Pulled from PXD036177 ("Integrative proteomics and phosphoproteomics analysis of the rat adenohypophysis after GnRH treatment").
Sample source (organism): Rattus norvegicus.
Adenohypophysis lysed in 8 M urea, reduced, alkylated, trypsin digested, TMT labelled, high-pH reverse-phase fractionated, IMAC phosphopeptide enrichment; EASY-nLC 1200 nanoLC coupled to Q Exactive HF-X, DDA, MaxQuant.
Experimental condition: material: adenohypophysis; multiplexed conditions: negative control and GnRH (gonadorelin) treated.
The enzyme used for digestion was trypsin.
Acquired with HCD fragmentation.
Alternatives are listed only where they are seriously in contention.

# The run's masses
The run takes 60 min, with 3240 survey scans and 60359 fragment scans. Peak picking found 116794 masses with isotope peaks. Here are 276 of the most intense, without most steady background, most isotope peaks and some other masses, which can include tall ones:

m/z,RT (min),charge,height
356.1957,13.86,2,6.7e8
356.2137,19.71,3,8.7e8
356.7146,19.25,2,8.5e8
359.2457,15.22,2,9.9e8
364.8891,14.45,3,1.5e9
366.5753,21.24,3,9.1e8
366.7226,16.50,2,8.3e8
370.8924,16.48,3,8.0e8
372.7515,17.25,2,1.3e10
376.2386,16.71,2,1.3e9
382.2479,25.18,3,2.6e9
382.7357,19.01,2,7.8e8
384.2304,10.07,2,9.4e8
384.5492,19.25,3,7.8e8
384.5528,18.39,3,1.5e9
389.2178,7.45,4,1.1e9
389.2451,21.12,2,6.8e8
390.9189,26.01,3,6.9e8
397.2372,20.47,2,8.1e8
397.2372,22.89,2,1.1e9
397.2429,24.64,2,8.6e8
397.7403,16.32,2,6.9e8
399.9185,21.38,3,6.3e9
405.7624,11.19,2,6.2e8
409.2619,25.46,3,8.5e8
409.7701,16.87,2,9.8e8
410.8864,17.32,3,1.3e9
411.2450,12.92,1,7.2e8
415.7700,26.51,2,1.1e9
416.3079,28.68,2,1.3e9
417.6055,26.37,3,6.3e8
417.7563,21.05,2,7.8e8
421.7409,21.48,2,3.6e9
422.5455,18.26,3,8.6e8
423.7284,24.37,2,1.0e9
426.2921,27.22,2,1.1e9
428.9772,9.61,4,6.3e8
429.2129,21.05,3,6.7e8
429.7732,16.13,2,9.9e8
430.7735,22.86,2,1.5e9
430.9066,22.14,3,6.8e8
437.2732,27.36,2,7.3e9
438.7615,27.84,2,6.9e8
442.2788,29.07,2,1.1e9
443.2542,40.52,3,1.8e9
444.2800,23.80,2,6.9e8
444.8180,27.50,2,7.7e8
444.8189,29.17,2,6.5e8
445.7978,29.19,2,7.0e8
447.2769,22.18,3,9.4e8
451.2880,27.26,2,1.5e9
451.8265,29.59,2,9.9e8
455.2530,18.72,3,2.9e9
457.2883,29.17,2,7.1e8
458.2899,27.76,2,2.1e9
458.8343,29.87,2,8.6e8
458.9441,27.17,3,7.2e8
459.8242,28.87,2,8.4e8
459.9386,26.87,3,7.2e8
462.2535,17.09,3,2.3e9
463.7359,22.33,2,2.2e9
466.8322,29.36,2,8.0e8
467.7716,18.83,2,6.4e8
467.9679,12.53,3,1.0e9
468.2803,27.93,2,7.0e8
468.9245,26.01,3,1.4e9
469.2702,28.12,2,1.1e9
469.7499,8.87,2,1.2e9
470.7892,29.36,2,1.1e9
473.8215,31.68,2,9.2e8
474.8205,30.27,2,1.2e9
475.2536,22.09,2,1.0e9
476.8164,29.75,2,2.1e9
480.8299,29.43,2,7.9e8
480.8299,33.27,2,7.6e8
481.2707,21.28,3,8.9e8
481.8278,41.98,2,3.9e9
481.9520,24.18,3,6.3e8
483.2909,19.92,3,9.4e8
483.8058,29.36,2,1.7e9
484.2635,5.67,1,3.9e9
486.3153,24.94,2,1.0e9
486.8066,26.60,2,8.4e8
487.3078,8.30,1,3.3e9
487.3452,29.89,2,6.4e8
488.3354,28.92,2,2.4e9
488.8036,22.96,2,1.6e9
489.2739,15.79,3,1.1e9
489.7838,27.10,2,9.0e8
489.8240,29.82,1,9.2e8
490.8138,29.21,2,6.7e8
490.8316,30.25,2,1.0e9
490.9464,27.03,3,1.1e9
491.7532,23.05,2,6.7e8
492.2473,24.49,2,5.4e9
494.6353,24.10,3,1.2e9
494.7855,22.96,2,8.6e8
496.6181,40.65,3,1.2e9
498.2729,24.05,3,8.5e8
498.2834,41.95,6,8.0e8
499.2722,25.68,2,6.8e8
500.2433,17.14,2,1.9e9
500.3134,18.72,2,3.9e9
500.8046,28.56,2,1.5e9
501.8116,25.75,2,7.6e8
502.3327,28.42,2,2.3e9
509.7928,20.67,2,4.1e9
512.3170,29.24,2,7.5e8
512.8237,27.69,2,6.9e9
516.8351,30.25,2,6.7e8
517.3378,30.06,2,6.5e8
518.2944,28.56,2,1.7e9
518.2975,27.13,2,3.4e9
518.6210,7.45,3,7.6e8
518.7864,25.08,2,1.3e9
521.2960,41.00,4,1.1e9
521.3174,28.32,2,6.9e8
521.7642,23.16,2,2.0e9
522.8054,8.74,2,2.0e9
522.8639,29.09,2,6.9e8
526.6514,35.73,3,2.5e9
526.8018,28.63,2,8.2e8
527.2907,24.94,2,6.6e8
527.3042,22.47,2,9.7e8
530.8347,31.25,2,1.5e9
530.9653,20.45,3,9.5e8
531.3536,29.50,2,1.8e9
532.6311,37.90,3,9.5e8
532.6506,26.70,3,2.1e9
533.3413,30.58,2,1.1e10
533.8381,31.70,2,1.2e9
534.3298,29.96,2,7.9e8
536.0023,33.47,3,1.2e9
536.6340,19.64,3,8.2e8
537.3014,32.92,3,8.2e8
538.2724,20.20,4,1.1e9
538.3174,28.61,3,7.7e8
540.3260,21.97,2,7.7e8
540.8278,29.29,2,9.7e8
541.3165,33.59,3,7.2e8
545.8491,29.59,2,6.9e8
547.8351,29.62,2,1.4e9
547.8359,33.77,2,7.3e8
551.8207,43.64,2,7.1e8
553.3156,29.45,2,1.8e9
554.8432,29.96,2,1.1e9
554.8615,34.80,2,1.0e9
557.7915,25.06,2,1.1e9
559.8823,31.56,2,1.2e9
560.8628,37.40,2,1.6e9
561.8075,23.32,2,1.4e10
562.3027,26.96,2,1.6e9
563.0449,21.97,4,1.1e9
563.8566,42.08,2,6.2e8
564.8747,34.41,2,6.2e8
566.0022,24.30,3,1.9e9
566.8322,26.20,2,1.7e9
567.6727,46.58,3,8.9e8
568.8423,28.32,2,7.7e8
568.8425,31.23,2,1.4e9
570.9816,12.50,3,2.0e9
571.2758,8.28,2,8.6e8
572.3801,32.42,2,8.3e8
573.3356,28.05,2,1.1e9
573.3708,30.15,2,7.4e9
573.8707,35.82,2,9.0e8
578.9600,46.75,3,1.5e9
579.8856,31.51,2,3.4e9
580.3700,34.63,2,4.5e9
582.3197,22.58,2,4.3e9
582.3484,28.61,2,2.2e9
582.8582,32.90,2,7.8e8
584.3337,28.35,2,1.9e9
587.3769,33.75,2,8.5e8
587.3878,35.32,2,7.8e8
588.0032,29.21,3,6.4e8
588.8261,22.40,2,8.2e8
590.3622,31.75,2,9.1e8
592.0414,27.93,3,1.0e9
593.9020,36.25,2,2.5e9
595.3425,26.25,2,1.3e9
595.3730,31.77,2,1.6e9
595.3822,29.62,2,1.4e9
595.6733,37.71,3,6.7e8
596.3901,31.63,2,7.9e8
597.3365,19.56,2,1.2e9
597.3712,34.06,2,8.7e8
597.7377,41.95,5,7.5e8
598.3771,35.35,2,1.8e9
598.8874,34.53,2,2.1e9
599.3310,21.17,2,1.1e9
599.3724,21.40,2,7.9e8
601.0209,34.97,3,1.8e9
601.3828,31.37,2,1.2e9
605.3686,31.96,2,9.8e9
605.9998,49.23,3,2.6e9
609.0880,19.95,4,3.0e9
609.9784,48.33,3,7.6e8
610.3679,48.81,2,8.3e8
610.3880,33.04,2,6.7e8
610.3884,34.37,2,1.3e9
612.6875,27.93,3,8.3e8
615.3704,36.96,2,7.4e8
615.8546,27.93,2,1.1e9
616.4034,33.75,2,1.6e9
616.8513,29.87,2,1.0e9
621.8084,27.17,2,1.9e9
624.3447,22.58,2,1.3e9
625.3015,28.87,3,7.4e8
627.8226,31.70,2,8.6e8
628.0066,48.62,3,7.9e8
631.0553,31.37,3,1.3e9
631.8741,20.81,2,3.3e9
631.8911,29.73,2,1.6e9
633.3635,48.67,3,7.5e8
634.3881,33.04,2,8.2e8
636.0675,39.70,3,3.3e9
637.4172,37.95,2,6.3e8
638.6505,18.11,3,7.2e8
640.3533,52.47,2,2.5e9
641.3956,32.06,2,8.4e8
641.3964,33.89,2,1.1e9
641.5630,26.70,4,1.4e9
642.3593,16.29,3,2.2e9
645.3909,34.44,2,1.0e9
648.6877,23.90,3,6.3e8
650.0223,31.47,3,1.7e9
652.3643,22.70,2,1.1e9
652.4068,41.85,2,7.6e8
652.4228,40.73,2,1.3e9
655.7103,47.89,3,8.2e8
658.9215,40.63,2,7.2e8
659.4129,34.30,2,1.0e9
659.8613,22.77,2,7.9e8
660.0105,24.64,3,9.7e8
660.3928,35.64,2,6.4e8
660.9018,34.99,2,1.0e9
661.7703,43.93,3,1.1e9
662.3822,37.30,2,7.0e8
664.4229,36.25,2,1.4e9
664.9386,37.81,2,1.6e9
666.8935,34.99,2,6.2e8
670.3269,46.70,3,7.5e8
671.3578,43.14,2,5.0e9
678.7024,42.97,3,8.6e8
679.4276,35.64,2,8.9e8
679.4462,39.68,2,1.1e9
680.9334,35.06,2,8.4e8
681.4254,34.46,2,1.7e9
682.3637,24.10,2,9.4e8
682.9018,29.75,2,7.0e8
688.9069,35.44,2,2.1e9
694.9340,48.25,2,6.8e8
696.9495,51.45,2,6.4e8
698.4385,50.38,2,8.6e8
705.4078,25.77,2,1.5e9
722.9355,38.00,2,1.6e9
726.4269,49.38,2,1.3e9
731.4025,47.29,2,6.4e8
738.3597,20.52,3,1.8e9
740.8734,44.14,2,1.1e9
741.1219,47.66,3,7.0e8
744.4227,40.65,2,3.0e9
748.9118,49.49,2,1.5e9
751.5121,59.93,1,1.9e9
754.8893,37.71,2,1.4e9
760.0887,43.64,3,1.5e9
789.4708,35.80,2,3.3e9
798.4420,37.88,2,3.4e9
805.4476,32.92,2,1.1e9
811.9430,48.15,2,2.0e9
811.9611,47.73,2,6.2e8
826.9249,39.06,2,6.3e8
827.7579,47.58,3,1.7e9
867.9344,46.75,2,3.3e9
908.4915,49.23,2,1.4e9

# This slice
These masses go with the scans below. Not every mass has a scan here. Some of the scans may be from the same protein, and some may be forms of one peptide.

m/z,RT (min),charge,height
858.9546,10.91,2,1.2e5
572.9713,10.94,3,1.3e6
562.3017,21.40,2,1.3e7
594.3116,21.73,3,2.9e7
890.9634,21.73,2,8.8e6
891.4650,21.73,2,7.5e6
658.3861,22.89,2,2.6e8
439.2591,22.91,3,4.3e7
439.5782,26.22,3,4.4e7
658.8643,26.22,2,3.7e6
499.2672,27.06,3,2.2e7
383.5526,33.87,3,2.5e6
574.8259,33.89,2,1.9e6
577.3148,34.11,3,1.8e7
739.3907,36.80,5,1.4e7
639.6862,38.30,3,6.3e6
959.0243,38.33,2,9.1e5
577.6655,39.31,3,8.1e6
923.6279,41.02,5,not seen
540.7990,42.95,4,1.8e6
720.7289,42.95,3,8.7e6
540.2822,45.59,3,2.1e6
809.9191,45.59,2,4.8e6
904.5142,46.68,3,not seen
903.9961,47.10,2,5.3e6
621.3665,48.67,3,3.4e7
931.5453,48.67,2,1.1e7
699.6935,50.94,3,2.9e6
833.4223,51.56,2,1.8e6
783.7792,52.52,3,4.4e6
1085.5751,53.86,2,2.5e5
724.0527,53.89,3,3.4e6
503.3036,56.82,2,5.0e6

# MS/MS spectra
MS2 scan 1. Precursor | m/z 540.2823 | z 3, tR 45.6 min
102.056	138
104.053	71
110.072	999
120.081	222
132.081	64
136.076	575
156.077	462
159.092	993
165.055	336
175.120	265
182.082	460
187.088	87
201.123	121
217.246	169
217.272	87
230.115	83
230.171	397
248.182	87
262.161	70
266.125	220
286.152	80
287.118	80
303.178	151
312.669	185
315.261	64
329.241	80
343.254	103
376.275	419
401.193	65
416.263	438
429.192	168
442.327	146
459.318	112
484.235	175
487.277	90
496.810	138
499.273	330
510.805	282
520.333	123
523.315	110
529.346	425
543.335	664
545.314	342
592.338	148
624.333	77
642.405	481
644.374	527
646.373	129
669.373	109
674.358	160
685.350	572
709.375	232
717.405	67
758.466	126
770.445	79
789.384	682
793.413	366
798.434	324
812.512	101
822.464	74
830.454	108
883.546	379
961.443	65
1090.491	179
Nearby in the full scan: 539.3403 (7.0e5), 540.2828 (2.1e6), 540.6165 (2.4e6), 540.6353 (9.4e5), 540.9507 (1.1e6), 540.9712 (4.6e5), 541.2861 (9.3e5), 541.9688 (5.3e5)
Interpreted peaks: y1 +R at 175.120 | y2 +Q at 303.178 | y3 +I at 416.263 | y4 +I at 529.346 | y5 +D at 644.374 | y6 +W at 830.454 | b1 +[+229.1629]-I at 343.254 | b3 +SD at 545.314 | b4 +E at 674.358 | b5 +D at 789.384 | b7 +WD at 1090.491 | y2-NH3 at 286.152 | a1 at 315.261 | imm. E at 102.056 | imm. W at 159.092 | whole tag at 230.171
Peptide call: [+229.1629]-ISDEDWDIIQR
Confidence: 99%

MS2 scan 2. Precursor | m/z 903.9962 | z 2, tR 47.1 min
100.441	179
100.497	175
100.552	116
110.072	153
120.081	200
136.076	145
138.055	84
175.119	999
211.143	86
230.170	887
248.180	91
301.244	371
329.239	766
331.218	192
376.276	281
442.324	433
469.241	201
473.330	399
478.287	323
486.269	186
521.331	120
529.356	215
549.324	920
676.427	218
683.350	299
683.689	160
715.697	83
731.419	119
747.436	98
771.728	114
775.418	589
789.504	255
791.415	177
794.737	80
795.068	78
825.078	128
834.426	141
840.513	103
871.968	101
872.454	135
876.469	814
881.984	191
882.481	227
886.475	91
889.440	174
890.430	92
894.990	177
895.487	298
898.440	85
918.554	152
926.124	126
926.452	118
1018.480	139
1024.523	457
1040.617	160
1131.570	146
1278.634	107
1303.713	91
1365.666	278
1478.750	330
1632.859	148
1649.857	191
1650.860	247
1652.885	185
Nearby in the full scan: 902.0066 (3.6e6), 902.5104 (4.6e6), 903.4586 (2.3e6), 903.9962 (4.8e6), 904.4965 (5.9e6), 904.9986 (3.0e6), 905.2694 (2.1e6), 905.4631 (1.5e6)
Interpreted peaks: y1 +R at 175.119 | y4 +PVD at 486.269 | y8 at 889.440 | y9 +E at 1018.480 | y10 +I at 1131.570 | y11 +F at 1278.634 | y12 +S at 1365.666 | y13 +I at 1478.750 | b1 +[+229.1629]-V at 329.239 | b2 +I at 442.324 | b3 +S at 529.356 | b4 +F at 676.427 | b5 +I at 789.504 | b6 +E at 918.554 | b13 at 1632.859 | y4-NH3 at 469.241 | b10-H2O at 1303.713 | a1 at 301.244 | prec-H2O(2+) at 894.990 | prec-NH3(2+) at 895.487 | imm. F at 120.081 | whole tag at 230.170
Peptide call: [+229.1629]-VISFIENTSTPVDR
Confidence: 99%

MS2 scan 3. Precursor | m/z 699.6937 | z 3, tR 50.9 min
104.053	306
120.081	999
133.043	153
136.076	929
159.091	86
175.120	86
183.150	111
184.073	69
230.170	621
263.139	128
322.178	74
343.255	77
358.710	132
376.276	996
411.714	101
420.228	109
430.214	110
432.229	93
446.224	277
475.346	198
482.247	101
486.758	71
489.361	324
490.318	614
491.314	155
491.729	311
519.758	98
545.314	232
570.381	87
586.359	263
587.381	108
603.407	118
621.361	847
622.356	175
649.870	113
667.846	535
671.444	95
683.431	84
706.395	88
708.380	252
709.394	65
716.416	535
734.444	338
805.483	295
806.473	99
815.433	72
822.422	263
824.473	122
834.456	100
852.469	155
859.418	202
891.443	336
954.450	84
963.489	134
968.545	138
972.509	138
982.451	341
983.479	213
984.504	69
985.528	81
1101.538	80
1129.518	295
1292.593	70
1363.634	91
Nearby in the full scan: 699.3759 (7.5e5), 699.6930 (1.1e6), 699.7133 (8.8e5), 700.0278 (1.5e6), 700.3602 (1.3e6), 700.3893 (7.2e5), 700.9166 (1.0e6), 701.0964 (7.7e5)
Interpreted peaks: y1 +K[+229.1629] at 376.276 | y2 +N at 490.318 | y3 +M at 621.361 | y4 +I at 734.444 | y5 +A at 805.483 | y6 +Y at 968.545 | b2 +[+229.1629]-SD at 432.229 | b3 +L at 545.314 | b4 +Y at 708.380 | b5 +N at 822.422 | b6 +C[+57.0215] at 982.451 | b7 +F at 1129.518 | b8 +Y at 1292.593 | b9 +A at 1363.634 | internal-AIMN at 430.214 | imm. M at 104.053 | imm. F at 120.081 | imm. C(cam) at 133.043 | imm. Y at 136.076 | whole tag at 230.170
Peptide call: [+229.1629]-SDLYNC[+57.0215]FYAIMNK[+229.1629]
Confidence: 99%

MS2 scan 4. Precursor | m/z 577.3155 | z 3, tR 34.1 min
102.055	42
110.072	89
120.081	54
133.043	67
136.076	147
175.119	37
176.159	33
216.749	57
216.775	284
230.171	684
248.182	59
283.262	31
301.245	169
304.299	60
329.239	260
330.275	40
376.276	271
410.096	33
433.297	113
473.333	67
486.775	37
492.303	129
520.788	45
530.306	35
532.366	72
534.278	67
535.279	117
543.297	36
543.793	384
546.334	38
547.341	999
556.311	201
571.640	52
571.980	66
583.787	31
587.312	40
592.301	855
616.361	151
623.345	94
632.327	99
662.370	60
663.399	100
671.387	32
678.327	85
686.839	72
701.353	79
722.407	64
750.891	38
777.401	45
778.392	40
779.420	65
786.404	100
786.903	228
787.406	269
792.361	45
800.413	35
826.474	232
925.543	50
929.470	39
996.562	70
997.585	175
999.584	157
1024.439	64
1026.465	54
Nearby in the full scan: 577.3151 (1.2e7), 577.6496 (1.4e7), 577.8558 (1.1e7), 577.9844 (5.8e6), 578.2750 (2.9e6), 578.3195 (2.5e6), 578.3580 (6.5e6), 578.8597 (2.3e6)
Interpreted peaks: none made
Peptide call: unknown

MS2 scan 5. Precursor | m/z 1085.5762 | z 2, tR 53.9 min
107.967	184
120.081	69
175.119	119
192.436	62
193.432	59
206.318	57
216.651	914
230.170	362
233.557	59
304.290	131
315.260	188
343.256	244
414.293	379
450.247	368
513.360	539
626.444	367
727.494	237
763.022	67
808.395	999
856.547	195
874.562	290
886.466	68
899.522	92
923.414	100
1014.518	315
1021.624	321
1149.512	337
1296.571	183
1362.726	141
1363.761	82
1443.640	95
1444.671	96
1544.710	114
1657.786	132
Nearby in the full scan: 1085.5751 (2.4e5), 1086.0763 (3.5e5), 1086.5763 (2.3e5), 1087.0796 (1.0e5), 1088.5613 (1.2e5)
Interpreted peaks: y1 +R at 175.119 | y3 +FQ at 450.247 | y7 at 808.395 | y8 +N[+0.9840] at 923.414 | y10 +PE at 1149.512 | y11 +F at 1296.571 | y12 +F at 1443.640 | y13 +T at 1544.710 | y14 +L at 1657.786 | b1 +[+229.1629]-I at 343.256 | b2 +A at 414.293 | b3 +V at 513.360 | b4 +L at 626.444 | b5 +T at 727.494 | b6 +F at 874.562 | b7 +F at 1021.624 | b10 +PEN[+0.9840] at 1362.726 | b6-H2O at 856.547 | a1 at 315.260 | imm. F at 120.081 | whole tag at 230.170
Peptide call: [+229.1629]-IAVLTFFPEN[+0.9840]GVSDFQR
Confidence: 99%

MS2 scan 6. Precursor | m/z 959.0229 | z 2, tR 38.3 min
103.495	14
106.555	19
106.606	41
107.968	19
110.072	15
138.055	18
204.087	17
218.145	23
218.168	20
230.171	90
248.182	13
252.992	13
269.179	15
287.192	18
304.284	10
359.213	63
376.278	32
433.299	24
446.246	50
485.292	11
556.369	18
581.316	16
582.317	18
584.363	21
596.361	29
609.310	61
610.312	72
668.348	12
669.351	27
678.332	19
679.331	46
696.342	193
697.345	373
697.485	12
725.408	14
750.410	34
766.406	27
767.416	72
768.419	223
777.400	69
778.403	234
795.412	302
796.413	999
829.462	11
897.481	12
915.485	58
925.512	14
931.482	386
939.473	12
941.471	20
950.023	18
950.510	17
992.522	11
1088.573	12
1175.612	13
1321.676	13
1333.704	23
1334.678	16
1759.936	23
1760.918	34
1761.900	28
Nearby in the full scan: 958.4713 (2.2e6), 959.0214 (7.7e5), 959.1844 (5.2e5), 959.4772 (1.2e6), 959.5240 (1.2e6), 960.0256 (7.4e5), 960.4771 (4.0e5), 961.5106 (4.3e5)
Interpreted peaks: y1 +K[+229.1629] at 376.278 | y2 +G at 433.299 | y3 +Y at 596.361 | y4 +E at 725.408 | y6 +SL at 925.512 | y7 +Y at 1088.573 | y8 +S at 1175.612 | y10 +SA at 1333.704 | y12(2+) +TV at 767.416 | b1 +[+229.1629]-G at 287.192 | b3 +PT at 485.292 | b4 +V at 584.363 | b7 +SAS at 829.462 | b8 +Y at 992.522 | b11 +SLE at 1321.676 | a4 at 556.369 | prec-H2O(2+) at 950.023 | prec-NH3(2+) at 950.510 | whole tag at 230.171
Peptide call: [+229.1629]-GPTVSASYSLEYGK[+229.1629]
Confidence: 90%

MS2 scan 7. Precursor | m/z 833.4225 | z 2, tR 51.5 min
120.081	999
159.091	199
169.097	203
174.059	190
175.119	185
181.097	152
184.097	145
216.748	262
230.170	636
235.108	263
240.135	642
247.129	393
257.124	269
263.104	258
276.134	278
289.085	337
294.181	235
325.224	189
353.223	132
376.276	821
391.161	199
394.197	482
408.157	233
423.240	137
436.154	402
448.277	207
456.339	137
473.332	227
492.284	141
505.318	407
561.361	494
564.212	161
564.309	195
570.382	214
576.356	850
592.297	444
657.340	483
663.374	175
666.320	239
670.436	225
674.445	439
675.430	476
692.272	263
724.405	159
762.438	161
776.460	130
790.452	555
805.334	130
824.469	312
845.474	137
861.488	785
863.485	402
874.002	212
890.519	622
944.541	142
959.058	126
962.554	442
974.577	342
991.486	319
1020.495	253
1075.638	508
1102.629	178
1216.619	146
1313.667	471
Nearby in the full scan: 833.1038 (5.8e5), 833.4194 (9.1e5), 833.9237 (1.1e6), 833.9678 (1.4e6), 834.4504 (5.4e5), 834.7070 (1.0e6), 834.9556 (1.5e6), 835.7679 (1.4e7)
Interpreted peaks: y1 +K[+229.1629] at 376.276 | y2 +E at 505.318 | y3 +A at 576.356 | y4 +V at 675.430 | y5 +D at 790.452 | y6 +A at 861.488 | y7 +L at 974.577 | y8 +Q at 1102.629 | b1 +[+42.0106]-M at 174.059 | b2 +D at 289.085 | b3 +F at 436.154 | b4 +Q at 564.212 | b5 +Q at 692.272 | a3 at 408.157 | internal-DFQ at 391.161 | imm. F at 120.081 | whole tag at 230.170
Peptide call: [+42.0106]-MDFQQLADVAEK[+229.1629]
Confidence: 99%

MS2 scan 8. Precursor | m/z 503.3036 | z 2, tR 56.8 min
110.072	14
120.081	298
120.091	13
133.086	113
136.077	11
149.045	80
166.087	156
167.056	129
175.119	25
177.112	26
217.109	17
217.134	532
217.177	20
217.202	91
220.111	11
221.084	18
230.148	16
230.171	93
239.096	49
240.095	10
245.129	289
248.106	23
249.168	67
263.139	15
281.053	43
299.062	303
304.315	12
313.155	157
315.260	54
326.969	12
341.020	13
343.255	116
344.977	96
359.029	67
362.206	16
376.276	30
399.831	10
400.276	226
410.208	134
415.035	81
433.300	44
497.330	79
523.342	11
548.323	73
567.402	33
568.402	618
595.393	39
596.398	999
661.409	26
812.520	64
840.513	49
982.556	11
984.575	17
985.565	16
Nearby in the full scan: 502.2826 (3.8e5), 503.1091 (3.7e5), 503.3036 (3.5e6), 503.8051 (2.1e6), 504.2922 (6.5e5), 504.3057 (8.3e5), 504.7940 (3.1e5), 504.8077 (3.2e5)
Interpreted peaks: y1 +F at 166.087 | y2 +F at 313.155 | y3 +P at 410.208 | b1 +[+229.1629]-L at 343.255 | b2 +G at 400.276 | b3 +P at 497.330 | b4 +V at 596.398 | b6 +PF at 840.513 | a1 at 315.260 | a4 at 568.402 | a6 at 812.520 | internal-PF-CO at 217.134 | internal-PF at 245.129 | imm. F at 120.081 | whole tag at 230.171
Peptide call: [+229.1629]-LGPVPFF
Confidence: 99%

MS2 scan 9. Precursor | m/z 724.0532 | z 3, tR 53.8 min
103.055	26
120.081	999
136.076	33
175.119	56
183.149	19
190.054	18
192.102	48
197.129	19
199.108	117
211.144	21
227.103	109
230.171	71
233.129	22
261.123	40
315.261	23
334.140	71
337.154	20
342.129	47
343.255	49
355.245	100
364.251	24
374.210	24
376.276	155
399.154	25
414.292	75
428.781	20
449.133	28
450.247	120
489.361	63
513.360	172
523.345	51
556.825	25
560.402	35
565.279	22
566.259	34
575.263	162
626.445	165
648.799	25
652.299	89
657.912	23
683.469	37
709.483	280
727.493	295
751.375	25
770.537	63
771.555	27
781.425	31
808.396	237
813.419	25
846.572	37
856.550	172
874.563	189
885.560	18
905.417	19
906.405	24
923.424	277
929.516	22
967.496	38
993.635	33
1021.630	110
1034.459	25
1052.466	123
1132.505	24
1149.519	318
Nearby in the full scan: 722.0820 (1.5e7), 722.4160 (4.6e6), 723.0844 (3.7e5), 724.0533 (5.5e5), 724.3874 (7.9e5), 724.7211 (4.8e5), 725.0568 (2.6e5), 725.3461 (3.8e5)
The same neutral mass as scan 5, at another charge and at about the same time. Shared peaks include scan 5's b5, b6, b7, y1, y3, y7, y8 and y10.
Interpreted peaks: y1 +R at 175.119 | y3 +FQ at 450.247 | y4 +D at 565.279 | y6 +VS at 751.375 | y7 +G at 808.396 | y8 +N[+0.9840] at 923.424 | y9 +E at 1052.466 | y10 +P at 1149.519 | y10(2+) at 575.263 | y11(2+) +F at 648.799 | b1 +[+229.1629]-I at 343.255 | b2 +A at 414.292 | b3 +V at 513.360 | b4 +L at 626.445 | b5 +T at 727.493 | b6 +F at 874.563 | b7 +F at 1021.630 | y8-H2O at 905.417 | y8-NH3 at 906.405 | y9-H2O at 1034.459 | y10-H2O(2+) at 566.259 | b5-H2O at 709.483 | b6-H2O at 856.550 | a1 at 315.261 | a6 at 846.572 | a7 at 993.635 | internal-PE-CO at 199.108 | internal-PE at 227.103 | internal-PEN[+0.9840] at 342.129 | internal-PEN[+0.9840]G at 399.154 | imm. F at 120.081 | whole tag at 230.171
Peptide call: [+229.1629]-IAVLTFFPEN[+0.9840]GVSDFQR
Confidence: 99%

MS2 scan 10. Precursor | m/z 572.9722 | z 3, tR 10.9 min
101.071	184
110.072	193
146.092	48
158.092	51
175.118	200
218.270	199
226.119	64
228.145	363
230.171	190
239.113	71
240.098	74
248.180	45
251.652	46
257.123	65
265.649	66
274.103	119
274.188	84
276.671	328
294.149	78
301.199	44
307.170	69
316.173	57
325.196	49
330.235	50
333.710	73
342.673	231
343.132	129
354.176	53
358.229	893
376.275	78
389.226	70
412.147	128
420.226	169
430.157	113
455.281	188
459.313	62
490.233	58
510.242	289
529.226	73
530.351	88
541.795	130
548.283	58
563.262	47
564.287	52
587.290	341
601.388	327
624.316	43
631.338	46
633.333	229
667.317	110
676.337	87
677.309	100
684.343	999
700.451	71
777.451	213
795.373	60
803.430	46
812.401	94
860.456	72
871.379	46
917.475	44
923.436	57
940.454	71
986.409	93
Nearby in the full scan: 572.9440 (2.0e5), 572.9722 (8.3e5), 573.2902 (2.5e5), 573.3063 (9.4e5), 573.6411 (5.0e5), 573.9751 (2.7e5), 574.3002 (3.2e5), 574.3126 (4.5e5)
Interpreted peaks: y1 +R at 175.118 | y5 at 490.233 | y6 +P at 587.290 | y6(2+) at 294.149 | y7 +P at 684.343 | y7(2+) at 342.673 | y8 +Q at 812.401 | y9 +Q at 940.454 | b1 +[+229.1629]-Q at 358.229 | b2 +P at 455.281 | b5 +PPQ at 777.451 | y1-NH3 at 158.092 | y7-NH3 at 667.317 | y8-NH3 at 795.373 | y9-NH3 at 923.436 | a1 at 330.235 | internal-PQ at 226.119 | internal-QQ at 257.123 | internal-PQQ at 354.176 | internal-PPPQ at 420.226 | internal-PPPQQ at 548.283 | internal-PPPQQQ at 676.337 | imm. Q at 101.071 | whole tag at 230.171
Peptide call: [+229.1629]-QPPPQQQPPSGGNR
Confidence: 99%

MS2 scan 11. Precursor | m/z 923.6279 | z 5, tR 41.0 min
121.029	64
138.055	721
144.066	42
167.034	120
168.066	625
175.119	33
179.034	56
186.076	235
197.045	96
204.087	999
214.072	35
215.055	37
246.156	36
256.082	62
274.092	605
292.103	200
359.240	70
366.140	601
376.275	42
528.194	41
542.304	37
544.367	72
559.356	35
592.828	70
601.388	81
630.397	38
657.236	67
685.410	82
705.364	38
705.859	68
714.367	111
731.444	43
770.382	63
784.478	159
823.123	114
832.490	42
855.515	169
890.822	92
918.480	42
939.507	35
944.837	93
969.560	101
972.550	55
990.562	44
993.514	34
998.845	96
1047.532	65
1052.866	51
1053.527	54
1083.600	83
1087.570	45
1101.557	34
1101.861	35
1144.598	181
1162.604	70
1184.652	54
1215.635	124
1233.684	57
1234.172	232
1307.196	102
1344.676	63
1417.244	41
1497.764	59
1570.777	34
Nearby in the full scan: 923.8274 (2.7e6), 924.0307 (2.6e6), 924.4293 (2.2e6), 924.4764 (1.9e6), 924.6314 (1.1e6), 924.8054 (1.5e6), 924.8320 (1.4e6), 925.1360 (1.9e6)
Interpreted peaks: none made
Peptide call: no reliable match

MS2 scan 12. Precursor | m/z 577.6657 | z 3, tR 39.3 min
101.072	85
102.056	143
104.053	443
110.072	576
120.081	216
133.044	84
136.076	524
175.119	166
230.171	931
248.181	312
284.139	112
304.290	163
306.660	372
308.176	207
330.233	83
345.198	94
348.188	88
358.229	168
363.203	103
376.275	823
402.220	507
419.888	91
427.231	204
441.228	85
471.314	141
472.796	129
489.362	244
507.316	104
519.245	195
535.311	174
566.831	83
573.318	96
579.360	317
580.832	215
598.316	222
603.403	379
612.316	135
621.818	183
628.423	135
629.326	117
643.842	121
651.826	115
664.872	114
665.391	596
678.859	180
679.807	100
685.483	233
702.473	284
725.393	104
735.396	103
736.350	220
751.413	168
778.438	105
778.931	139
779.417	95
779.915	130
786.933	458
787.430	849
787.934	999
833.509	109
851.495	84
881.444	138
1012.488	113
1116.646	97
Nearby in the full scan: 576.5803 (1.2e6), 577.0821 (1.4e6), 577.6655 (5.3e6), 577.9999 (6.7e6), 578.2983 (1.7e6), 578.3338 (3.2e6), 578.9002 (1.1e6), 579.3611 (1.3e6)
Interpreted peaks: y1 +K[+229.1629] at 376.275 | y2 +I at 489.362 | y3 +N at 603.403 | y4 +V at 702.473 | y5 +M at 833.509 | y7 +PW at 1116.646 | y9(2+) +GR at 665.391 | b2 +[+229.1629]-GD at 402.220 | b4(2+) +GR at 308.176 | b9(2+) at 621.818 | b3-H2O at 441.228 | b4-NH3 at 598.316 | b5-NH3(2+) at 348.188 | b6-NH3 at 881.444 | b7-NH3 at 1012.488 | imm. M at 104.053 | whole tag at 230.171
Peptide call: [+229.1629]-GDGRPWMVNIK[+229.1629]
Confidence: 99%

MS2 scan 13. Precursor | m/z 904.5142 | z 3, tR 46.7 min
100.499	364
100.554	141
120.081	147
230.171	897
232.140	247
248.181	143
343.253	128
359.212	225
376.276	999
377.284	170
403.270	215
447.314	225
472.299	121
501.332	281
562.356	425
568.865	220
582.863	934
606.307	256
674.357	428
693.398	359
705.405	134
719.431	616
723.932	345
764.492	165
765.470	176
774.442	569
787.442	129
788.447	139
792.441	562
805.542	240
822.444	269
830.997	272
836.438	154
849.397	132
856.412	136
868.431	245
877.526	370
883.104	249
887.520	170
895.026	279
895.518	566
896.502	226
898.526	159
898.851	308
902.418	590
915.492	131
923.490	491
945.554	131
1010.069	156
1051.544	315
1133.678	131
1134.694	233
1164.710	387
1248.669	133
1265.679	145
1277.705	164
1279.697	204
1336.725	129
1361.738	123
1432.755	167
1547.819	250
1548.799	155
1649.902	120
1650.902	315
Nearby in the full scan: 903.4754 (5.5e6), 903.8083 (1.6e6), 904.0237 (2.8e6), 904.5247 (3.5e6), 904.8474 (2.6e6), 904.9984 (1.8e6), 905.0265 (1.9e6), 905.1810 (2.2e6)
Interpreted peaks: y1 +K[+229.1629] at 376.276 | y2 +W at 562.356 | y3 +M at 693.398 | y4 +E at 822.444 | y5 +T at 923.490 | y6 +Q at 1051.544 | y8 +TL at 1265.679 | y11 +PGQ at 1547.819 | b3 +[+229.1629]-FAK[+229.1629] at 805.542 | b3(2+) at 403.270 | b5(2+) +PV at 501.332 | b6 +Y at 1164.710 | b6(2+) at 582.863 | b9(2+) +PGQ at 723.932 | b11(2+) +TL at 830.997 | b12(2+) +Q at 895.026 | b13(2+) +T at 945.554 | b14(2+) +E at 1010.069 | y8-NH3 at 1248.669 | y10-H2O at 1432.755 | prec-NH3(3+) at 898.851 | imm. F at 120.081 | whole tag at 230.171
Peptide call: [+229.1629]-FAK[+229.1629]PVYPGQTLQTEMWK[+229.1629]
Confidence: 99%

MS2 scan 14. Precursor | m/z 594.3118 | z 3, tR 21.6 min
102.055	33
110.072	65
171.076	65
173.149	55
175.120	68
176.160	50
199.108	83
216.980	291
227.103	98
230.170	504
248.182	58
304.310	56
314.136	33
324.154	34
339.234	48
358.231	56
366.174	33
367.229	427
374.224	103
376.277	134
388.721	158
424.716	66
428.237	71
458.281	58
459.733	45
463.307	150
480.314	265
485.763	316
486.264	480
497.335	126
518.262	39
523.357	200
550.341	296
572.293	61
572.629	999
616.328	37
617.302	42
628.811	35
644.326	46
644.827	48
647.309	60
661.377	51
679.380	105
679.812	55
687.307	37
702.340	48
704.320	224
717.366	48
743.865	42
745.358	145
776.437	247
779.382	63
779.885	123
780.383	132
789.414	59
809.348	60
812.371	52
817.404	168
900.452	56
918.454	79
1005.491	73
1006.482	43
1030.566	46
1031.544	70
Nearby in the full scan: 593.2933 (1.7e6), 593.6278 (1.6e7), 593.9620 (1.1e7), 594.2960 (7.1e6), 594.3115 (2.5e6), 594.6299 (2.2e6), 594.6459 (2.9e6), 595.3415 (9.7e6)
Interpreted peaks: y1 +K[+229.1629] at 376.277 | y2 +S at 463.307 | y3 +S at 550.341 | y4 +E at 679.380 | y5 +P at 776.437 | y5(2+) at 388.721 | b1 +[+229.1629]-Q at 358.231 | b2 +C[+57.0215] at 518.262 | b3 +E at 647.309 | b4 +G at 704.320 | b5 +I at 817.404 | b6 +T at 918.454 | b7 +S at 1005.491 | y4-H2O at 661.377 | b4-NH3 at 687.307 | b6-H2O at 900.452 | a5 at 789.414 | internal-SPE at 314.136 | imm. E at 102.055 | whole tag at 230.170
Peptide call: [+229.1629]-QC[+57.0215]EGITSPESSK[+229.1629]
Confidence: 99%

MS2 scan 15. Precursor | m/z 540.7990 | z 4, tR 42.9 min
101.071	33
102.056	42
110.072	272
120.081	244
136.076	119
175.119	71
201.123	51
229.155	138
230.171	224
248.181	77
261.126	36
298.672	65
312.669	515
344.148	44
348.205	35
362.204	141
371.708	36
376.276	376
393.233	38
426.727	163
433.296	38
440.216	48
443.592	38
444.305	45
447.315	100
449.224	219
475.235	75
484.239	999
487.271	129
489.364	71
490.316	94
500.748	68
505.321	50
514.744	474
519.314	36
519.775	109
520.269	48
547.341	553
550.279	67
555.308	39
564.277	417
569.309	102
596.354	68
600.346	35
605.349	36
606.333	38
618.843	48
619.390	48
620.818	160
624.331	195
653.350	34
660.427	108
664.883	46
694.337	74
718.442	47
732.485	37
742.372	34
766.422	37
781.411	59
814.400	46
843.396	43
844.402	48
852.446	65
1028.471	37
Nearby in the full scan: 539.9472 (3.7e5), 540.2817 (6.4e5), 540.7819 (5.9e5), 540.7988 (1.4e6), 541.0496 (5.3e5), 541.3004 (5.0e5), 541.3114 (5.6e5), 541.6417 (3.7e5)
Interpreted peaks: y1 +K[+229.1629] at 376.276 | y2 +N at 490.316 | y3 +G at 547.341 | y4 +I at 660.427 | b6(2+) at 449.224 | b7 +M at 1028.471 | b7(2+) at 514.744 | b8(2+) +V at 564.277 | b9(2+) +I at 620.818 | b10(2+) +M[+15.9949] at 694.337 | b6-H2O(2+) at 440.216 | b11-NH3(2+) at 742.372 | imm. Q at 101.071 | imm. H at 110.072 | whole tag at 230.171
Peptide call: [+229.1629]-QHSNSNMVIM[+15.9949]LIGNK[+229.1629]
Confidence: 99%

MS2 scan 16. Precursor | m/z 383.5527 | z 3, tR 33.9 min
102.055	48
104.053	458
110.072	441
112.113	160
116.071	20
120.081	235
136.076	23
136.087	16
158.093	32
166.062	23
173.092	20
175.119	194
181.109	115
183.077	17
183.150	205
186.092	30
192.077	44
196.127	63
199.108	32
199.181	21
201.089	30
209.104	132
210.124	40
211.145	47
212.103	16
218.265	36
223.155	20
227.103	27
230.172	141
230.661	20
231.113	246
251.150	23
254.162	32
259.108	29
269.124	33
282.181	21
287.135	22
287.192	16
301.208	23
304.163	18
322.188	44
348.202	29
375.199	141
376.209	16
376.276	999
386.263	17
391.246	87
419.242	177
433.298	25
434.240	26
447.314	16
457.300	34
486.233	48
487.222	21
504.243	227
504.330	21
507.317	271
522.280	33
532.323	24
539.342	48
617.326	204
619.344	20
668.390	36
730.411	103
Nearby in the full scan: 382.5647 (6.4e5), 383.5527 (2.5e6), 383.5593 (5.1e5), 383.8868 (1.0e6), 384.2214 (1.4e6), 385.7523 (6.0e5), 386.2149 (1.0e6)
Interpreted peaks: y1 +R at 175.119 | y2 +F at 322.188 | y3 +P at 419.242 | y3(2+) at 210.124 | y4 +L at 532.323 | y5(2+) +Y at 348.202 | b3 +[+229.1629]-SHY at 617.326 | b4 +L at 730.411 | y1-NH3 at 158.093 | imm. H at 110.072 | imm. F at 120.081 | imm. Y at 136.076 | whole tag at 230.172
Peptide call: [+229.1629]-SHYLPFR
Confidence: 95%

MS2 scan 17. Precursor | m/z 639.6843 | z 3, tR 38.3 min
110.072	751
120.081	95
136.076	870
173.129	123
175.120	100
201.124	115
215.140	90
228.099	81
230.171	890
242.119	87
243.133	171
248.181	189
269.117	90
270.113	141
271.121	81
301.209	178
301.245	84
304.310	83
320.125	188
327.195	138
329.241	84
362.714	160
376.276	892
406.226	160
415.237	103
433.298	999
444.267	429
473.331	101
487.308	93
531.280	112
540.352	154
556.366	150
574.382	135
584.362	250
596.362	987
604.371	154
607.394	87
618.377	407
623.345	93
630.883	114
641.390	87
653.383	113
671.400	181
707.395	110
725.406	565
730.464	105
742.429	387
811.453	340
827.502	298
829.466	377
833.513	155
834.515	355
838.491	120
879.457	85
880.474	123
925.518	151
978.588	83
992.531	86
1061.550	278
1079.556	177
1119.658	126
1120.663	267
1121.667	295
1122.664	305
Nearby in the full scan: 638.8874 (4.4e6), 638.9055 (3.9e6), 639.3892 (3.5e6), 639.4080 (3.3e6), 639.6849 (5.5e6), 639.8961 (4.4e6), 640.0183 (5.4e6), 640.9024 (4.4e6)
Same neutral mass as scan 6, in a different charge state and at about the same time. The peaks in common include scan 6's b4, b7, b8, y1, y2, y3, y4 and y6.
Interpreted peaks: y1 +K[+229.1629] at 376.276 | y2 +G at 433.298 | y3 +Y at 596.362 | y4 +E at 725.406 | y5 +L at 838.491 | y6 +S at 925.518 | b4 at 584.362 | b5 +S at 671.400 | b6 +A at 742.429 | b7 +S at 829.466 | b8 +Y at 992.531 | b9 +S at 1079.556 | y4-H2O at 707.395 | b5-H2O at 653.383 | b7-H2O at 811.453 | b9-H2O at 1061.550 | a4 at 556.366 | internal-TV-CO at 173.129 | internal-TV at 201.124 | internal-LE-CO at 215.140 | internal-LE at 243.133 | imm. Y at 136.076 | whole tag at 230.171
Peptide call: [+229.1629]-GPTVSASYSLEYGK[+229.1629]
Confidence: 99%

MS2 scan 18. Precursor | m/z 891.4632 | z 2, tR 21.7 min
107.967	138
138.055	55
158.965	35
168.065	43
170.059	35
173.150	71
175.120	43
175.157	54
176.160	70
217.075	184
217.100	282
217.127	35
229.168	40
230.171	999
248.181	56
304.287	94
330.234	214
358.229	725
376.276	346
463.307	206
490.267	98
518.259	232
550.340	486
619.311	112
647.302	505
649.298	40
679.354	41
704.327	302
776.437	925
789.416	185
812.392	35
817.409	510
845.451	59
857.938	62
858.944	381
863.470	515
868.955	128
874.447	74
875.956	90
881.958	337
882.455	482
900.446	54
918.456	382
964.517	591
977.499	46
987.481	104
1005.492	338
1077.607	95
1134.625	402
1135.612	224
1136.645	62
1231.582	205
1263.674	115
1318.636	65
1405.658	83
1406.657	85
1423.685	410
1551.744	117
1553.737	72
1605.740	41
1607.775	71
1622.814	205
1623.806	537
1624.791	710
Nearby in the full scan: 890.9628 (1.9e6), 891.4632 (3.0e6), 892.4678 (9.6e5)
Interpreted peaks: y1 +K[+229.1629] at 376.276 | y2 +S at 463.307 | y3 +S at 550.340 | y5 +PE at 776.437 | y6 +S at 863.470 | y7 +T at 964.517 | y8 +I at 1077.607 | y9 +G at 1134.625 | y10 +E at 1263.674 | y11 +C[+57.0215] at 1423.685 | b1 +[+229.1629]-Q at 358.229 | b2 +C[+57.0215] at 518.259 | b3 +E at 647.302 | b4 +G at 704.327 | b5 +I at 817.409 | b6 +T at 918.456 | b7 +S at 1005.492 | b9 +PE at 1231.582 | b10 +S at 1318.636 | b11 +S at 1405.658 | y6-H2O at 845.451 | y11-NH3 at 1406.657 | b6-H2O at 900.446 | b7-H2O at 987.481 | a1 at 330.234 | a2 at 490.267 | a3 at 619.311 | a5 at 789.416 | a7 at 977.499 | prec-H2O(2+) at 881.958 | prec-NH3(2+) at 882.455 | whole tag at 230.171
Peptide call: [+229.1629]-QC[+57.0215]EGITSPESSK[+229.1629] picked at isotope +1
Confidence: 99%

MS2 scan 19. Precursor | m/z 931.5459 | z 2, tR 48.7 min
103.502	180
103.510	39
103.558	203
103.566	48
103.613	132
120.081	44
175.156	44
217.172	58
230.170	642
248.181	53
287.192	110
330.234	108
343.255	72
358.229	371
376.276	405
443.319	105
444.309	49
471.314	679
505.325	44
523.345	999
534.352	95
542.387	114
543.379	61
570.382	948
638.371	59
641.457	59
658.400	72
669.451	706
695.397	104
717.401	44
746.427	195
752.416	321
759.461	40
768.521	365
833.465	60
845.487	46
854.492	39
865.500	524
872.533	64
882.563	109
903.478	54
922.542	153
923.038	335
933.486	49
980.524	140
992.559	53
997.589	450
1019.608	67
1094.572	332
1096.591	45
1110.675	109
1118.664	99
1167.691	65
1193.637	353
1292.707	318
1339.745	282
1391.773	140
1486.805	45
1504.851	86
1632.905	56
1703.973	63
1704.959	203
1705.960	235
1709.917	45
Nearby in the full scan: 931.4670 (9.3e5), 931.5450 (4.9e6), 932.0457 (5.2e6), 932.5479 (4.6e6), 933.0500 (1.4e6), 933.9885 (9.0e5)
Interpreted peaks: y1 +K[+229.1629] at 376.276 | y2 +F at 523.345 | y3 +D at 638.371 | y4 +G at 695.397 | y5 +G at 752.416 | y6 +L at 865.500 | y7 +D at 980.524 | y8 +N at 1094.572 | y9 +V at 1193.637 | y10 +V at 1292.707 | y11 +V at 1391.773 | y12 +L at 1504.851 | b1 +[+229.1629]-G at 287.192 | b2 +A at 358.229 | b3 +L at 471.314 | b4 +V at 570.382 | b5 +V at 669.451 | b6 +V at 768.521 | b7 +N at 882.563 | b8 +D at 997.589 | b9 +L at 1110.675 | b10 +G at 1167.691 | b12 +GD at 1339.745 | b13 +F at 1486.805 | a2 at 330.234 | a3 at 443.319 | a4 at 542.387 | a5 at 641.457 | prec-H2O(2+) at 922.542 | prec-NH3(2+) at 923.038 | imm. F at 120.081 | whole tag at 230.170
Peptide call: [+229.1629]-GALVVVNDLGGDFK[+229.1629]
Confidence: 99%

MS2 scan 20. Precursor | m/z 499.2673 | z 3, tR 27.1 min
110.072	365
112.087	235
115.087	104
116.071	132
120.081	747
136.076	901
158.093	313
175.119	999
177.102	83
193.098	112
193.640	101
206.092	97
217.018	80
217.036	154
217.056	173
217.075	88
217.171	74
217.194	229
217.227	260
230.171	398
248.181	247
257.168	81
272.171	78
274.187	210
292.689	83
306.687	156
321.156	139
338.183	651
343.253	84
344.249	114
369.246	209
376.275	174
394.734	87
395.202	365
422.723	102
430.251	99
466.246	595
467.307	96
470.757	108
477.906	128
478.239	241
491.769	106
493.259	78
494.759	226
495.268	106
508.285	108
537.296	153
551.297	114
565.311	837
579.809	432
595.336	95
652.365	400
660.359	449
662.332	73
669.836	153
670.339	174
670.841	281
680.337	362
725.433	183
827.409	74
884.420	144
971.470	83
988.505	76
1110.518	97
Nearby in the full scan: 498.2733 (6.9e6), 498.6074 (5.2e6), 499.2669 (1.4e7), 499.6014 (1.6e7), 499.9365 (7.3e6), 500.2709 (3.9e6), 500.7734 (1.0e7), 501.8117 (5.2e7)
Interpreted peaks: y1 +R at 175.119 | y2 +Y at 338.183 | y3 +G at 395.202 | y4 +L at 508.285 | y5 +G at 565.311 | y6 +D at 680.337 | y7 +F at 827.409 | y8 +G at 884.420 | y10 +PE at 1110.518 | b1(2+) +[+229.1629]-R at 193.640 | b3(2+) +PE at 306.687 | b6(2+) +GFD at 466.246 | b7 +G at 988.505 | b7(2+) at 494.759 | b8(2+) +L at 551.297 | b9(2+) +G at 579.809 | y1-NH3 at 158.093 | y2-NH3 at 321.156 | y6-H2O at 662.332 | b3-NH3 at 595.336 | b4-NH3 at 652.365 | b7-NH3 at 971.470 | prec-H2O(3+) at 493.259 | imm. R-NH3 at 112.087 | imm. F at 120.081 | imm. Y at 136.076 | whole tag at 230.171
Peptide call: [+229.1629]-RPEGFDGLGYR
Confidence: 99%

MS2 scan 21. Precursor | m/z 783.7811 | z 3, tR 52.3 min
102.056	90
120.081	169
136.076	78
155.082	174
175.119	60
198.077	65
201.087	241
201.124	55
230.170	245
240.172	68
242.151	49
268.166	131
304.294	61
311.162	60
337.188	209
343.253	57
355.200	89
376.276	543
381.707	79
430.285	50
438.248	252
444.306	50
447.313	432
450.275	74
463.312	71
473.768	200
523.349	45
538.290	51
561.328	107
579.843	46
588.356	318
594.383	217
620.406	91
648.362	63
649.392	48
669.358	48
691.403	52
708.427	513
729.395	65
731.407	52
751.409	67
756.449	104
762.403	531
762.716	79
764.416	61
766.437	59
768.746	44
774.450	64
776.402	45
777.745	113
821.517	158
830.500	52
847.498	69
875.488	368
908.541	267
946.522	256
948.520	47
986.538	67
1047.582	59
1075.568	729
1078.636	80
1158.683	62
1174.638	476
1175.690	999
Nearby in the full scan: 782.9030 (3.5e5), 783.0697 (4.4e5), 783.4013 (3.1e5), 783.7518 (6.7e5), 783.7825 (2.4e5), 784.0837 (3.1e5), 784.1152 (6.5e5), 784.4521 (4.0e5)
Interpreted peaks: y1 +K[+229.1629] at 376.276 | y2 +A at 447.313 | y3 +F at 594.383 | y4 +N at 708.427 | y5 +I at 821.517 | y6 +S at 908.541 | y8 +GL at 1078.636 | y9 +P at 1175.690 | y9(2+) at 588.356 | b2 +[+229.1629]-SL at 430.285 | b3 +M at 561.328 | b4 +S at 648.362 | b6 +GG at 762.403 | b7 +L at 875.488 | b8 +A at 946.522 | b9 +E at 1075.568 | b10 +V at 1174.638 | y4-NH3 at 691.403 | y9-NH3 at 1158.683 | y9-NH3(2+) at 579.843 | a7 at 847.498 | internal-PG at 155.082 | internal-AE at 201.087 | internal-LS at 201.124 | internal-GLA at 242.151 | internal-PGL at 268.166 | internal-PGLS at 355.200 | imm. E at 102.056 | imm. F at 120.081 | whole tag at 230.170
Peptide call: [+229.1629]-SLMSGGLAEVPGLSINFAK[+229.1629]
Confidence: 99%

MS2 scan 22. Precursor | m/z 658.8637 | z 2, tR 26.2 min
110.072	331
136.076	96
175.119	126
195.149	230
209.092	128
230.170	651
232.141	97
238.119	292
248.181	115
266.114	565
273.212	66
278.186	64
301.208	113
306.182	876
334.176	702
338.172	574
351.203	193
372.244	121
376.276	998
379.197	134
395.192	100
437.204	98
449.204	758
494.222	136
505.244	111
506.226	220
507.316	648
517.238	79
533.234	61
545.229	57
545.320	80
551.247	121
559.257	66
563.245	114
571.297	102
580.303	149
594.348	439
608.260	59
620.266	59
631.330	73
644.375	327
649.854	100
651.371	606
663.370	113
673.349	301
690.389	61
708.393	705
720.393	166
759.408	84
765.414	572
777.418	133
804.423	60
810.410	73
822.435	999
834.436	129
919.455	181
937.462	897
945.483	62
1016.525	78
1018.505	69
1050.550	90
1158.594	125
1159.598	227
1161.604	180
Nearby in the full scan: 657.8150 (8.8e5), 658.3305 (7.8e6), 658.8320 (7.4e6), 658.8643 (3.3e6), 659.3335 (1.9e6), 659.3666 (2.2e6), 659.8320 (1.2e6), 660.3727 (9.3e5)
Interpreted peaks: y1 +K[+229.1629] at 376.276 | y2 +M at 507.316 | y3 +H at 644.375 | y4 +D at 759.408 | y5 +W at 945.483 | y6 +A at 1016.525 | b1 +[+229.1629]-A at 301.208 | b2 +A at 372.244 | b4 +WD at 673.349 | b5 +H at 810.410 | a1 at 273.212 | prec-H2O(2+) at 649.854 | imm. H at 110.072 | whole tag at 230.170
Peptide call: [+229.1629]-AAWDHMK[+229.1629]
Confidence: 99%

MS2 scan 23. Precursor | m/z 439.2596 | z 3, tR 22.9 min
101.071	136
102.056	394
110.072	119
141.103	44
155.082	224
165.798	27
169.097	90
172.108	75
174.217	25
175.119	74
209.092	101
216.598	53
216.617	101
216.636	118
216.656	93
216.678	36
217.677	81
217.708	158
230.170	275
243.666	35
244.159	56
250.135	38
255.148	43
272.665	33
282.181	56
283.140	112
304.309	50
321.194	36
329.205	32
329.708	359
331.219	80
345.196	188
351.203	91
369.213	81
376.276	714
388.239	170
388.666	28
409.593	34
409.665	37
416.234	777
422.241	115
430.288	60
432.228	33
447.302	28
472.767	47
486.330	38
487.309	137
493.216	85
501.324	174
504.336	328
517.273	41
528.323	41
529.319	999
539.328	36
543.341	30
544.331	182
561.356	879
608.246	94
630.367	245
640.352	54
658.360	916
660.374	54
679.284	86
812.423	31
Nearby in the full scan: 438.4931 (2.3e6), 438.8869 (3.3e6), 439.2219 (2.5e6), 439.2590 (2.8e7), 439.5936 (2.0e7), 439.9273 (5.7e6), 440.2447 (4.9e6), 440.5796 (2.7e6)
Interpreted peaks: y1 +K[+229.1629] at 376.276 | y2 +Q at 504.336 | y3 +G at 561.356 | y4(2+) +P at 329.708 | b1 +[+229.1629]-D at 345.196 | b2 +A at 416.234 | b3 +L at 529.319 | b4 +E at 658.360 | y2-NH3 at 487.309 | y2-NH3(2+) at 244.159 | y3-NH3 at 544.331 | y3-NH3(2+) at 272.665 | y4-NH3(2+) at 321.194 | b4-H2O at 640.352 | a2 at 388.239 | a3 at 501.324 | a4 at 630.367 | internal-PG at 155.082 | internal-PGQ at 283.140 | imm. Q at 101.071 | imm. E at 102.056 | whole tag at 230.170
Peptide call: [+229.1629]-DALEPGQK[+229.1629]
Confidence: 99%

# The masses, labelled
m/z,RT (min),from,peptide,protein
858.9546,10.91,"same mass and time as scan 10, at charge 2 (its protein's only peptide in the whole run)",[+229.1629]-QPPPQQQPPSGGNR,Nup42 (rests on one peptide)
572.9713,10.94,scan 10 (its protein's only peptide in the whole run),[+229.1629]-QPPPQQQPPSGGNR,Nup42 (rests on one peptide)
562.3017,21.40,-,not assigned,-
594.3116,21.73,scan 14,[+229.1629]-QC[+57.0215]EGITSPESSK[+229.1629],Ppme1
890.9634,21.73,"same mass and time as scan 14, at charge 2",[+229.1629]-QC[+57.0215]EGITSPESSK[+229.1629],Ppme1
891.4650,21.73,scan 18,[+229.1629]-QC[+57.0215]EGITSPESSK[+229.1629] picked at isotope +1,Ppme1
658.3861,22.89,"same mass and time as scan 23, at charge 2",[+229.1629]-DALEPGQK[+229.1629],Aprt
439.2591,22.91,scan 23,[+229.1629]-DALEPGQK[+229.1629],Aprt
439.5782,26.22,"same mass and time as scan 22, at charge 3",[+229.1629]-AAWDHMK[+229.1629],Hsd17b4
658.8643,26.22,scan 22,[+229.1629]-AAWDHMK[+229.1629],Hsd17b4
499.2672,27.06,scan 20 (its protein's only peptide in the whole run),[+229.1629]-RPEGFDGLGYR,Slc25a46 (rests on one peptide)
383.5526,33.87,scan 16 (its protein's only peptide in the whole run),[+229.1629]-SHYLPFR,RCG46346 (A6IDP2) (rests on one peptide)
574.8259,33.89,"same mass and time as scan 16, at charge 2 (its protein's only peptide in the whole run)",[+229.1629]-SHYLPFR,RCG46346 (A6IDP2) (rests on one peptide)
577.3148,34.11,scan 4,not assigned,-
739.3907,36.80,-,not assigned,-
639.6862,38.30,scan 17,[+229.1629]-GPTVSASYSLEYGK[+229.1629],Aprt
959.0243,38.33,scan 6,[+229.1629]-GPTVSASYSLEYGK[+229.1629],Aprt
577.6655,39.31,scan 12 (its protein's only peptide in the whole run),[+229.1629]-GDGRPWMVNIK[+229.1629],Ndufaf1 (rests on one peptide)
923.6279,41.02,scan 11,not assigned,-
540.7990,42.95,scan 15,[+229.1629]-QHSNSNMVIM[+15.9949]LIGNK[+229.1629],Rab2a
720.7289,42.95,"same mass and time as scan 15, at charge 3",[+229.1629]-QHSNSNMVIM[+15.9949]LIGNK[+229.1629],Rab2a
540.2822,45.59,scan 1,[+229.1629]-ISDEDWDIIQR,Hsd17b4
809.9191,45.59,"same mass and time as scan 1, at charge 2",[+229.1629]-ISDEDWDIIQR,Hsd17b4
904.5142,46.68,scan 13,[+229.1629]-FAK[+229.1629]PVYPGQTLQTEMWK[+229.1629],Hsd17b4
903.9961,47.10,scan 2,[+229.1629]-VISFIENTSTPVDR,Tbc1d23
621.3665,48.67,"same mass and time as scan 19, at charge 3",[+229.1629]-GALVVVNDLGGDFK[+229.1629],Hsd17b4
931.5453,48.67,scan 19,[+229.1629]-GALVVVNDLGGDFK[+229.1629],Hsd17b4
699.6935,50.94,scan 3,[+229.1629]-SDLYNC[+57.0215]FYAIMNK[+229.1629],Tbc1d23
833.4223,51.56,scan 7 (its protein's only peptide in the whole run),[+42.0106]-MDFQQLADVAEK[+229.1629],Mturn (rests on one peptide)
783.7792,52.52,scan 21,[+229.1629]-SLMSGGLAEVPGLSINFAK[+229.1629],Hsd17b4
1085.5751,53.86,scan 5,[+229.1629]-IAVLTFFPEN[+0.9840]GVSDFQR,Thnsl1
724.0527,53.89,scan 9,[+229.1629]-IAVLTFFPEN[+0.9840]GVSDFQR,Thnsl1
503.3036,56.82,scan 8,[+229.1629]-LGPVPFF,Aprt

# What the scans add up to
- Scans 1, 13, 19, 21 and 22: 5 peptides of Peroxisomal multifunctional enzyme type 2 (Hsd17b4, P97852). These scans cover residues 33-46, 111-121, 133-139, 384-402 and 562-578 of its 735 residues.
- Scans 2 and 3: 2 peptides of TBC1 domain family member 23 (Tbc1d23, D4AAH9). These scans cover residues 143-155 and 505-518 of its 699 residues.
- Scans 6, 8, 17 and 23: 3 peptides of Adenine phosphoribosyltransferase (Aprt, P36972). These scans cover residues 94-107, 115-122 and 168-174 of its 180 residues.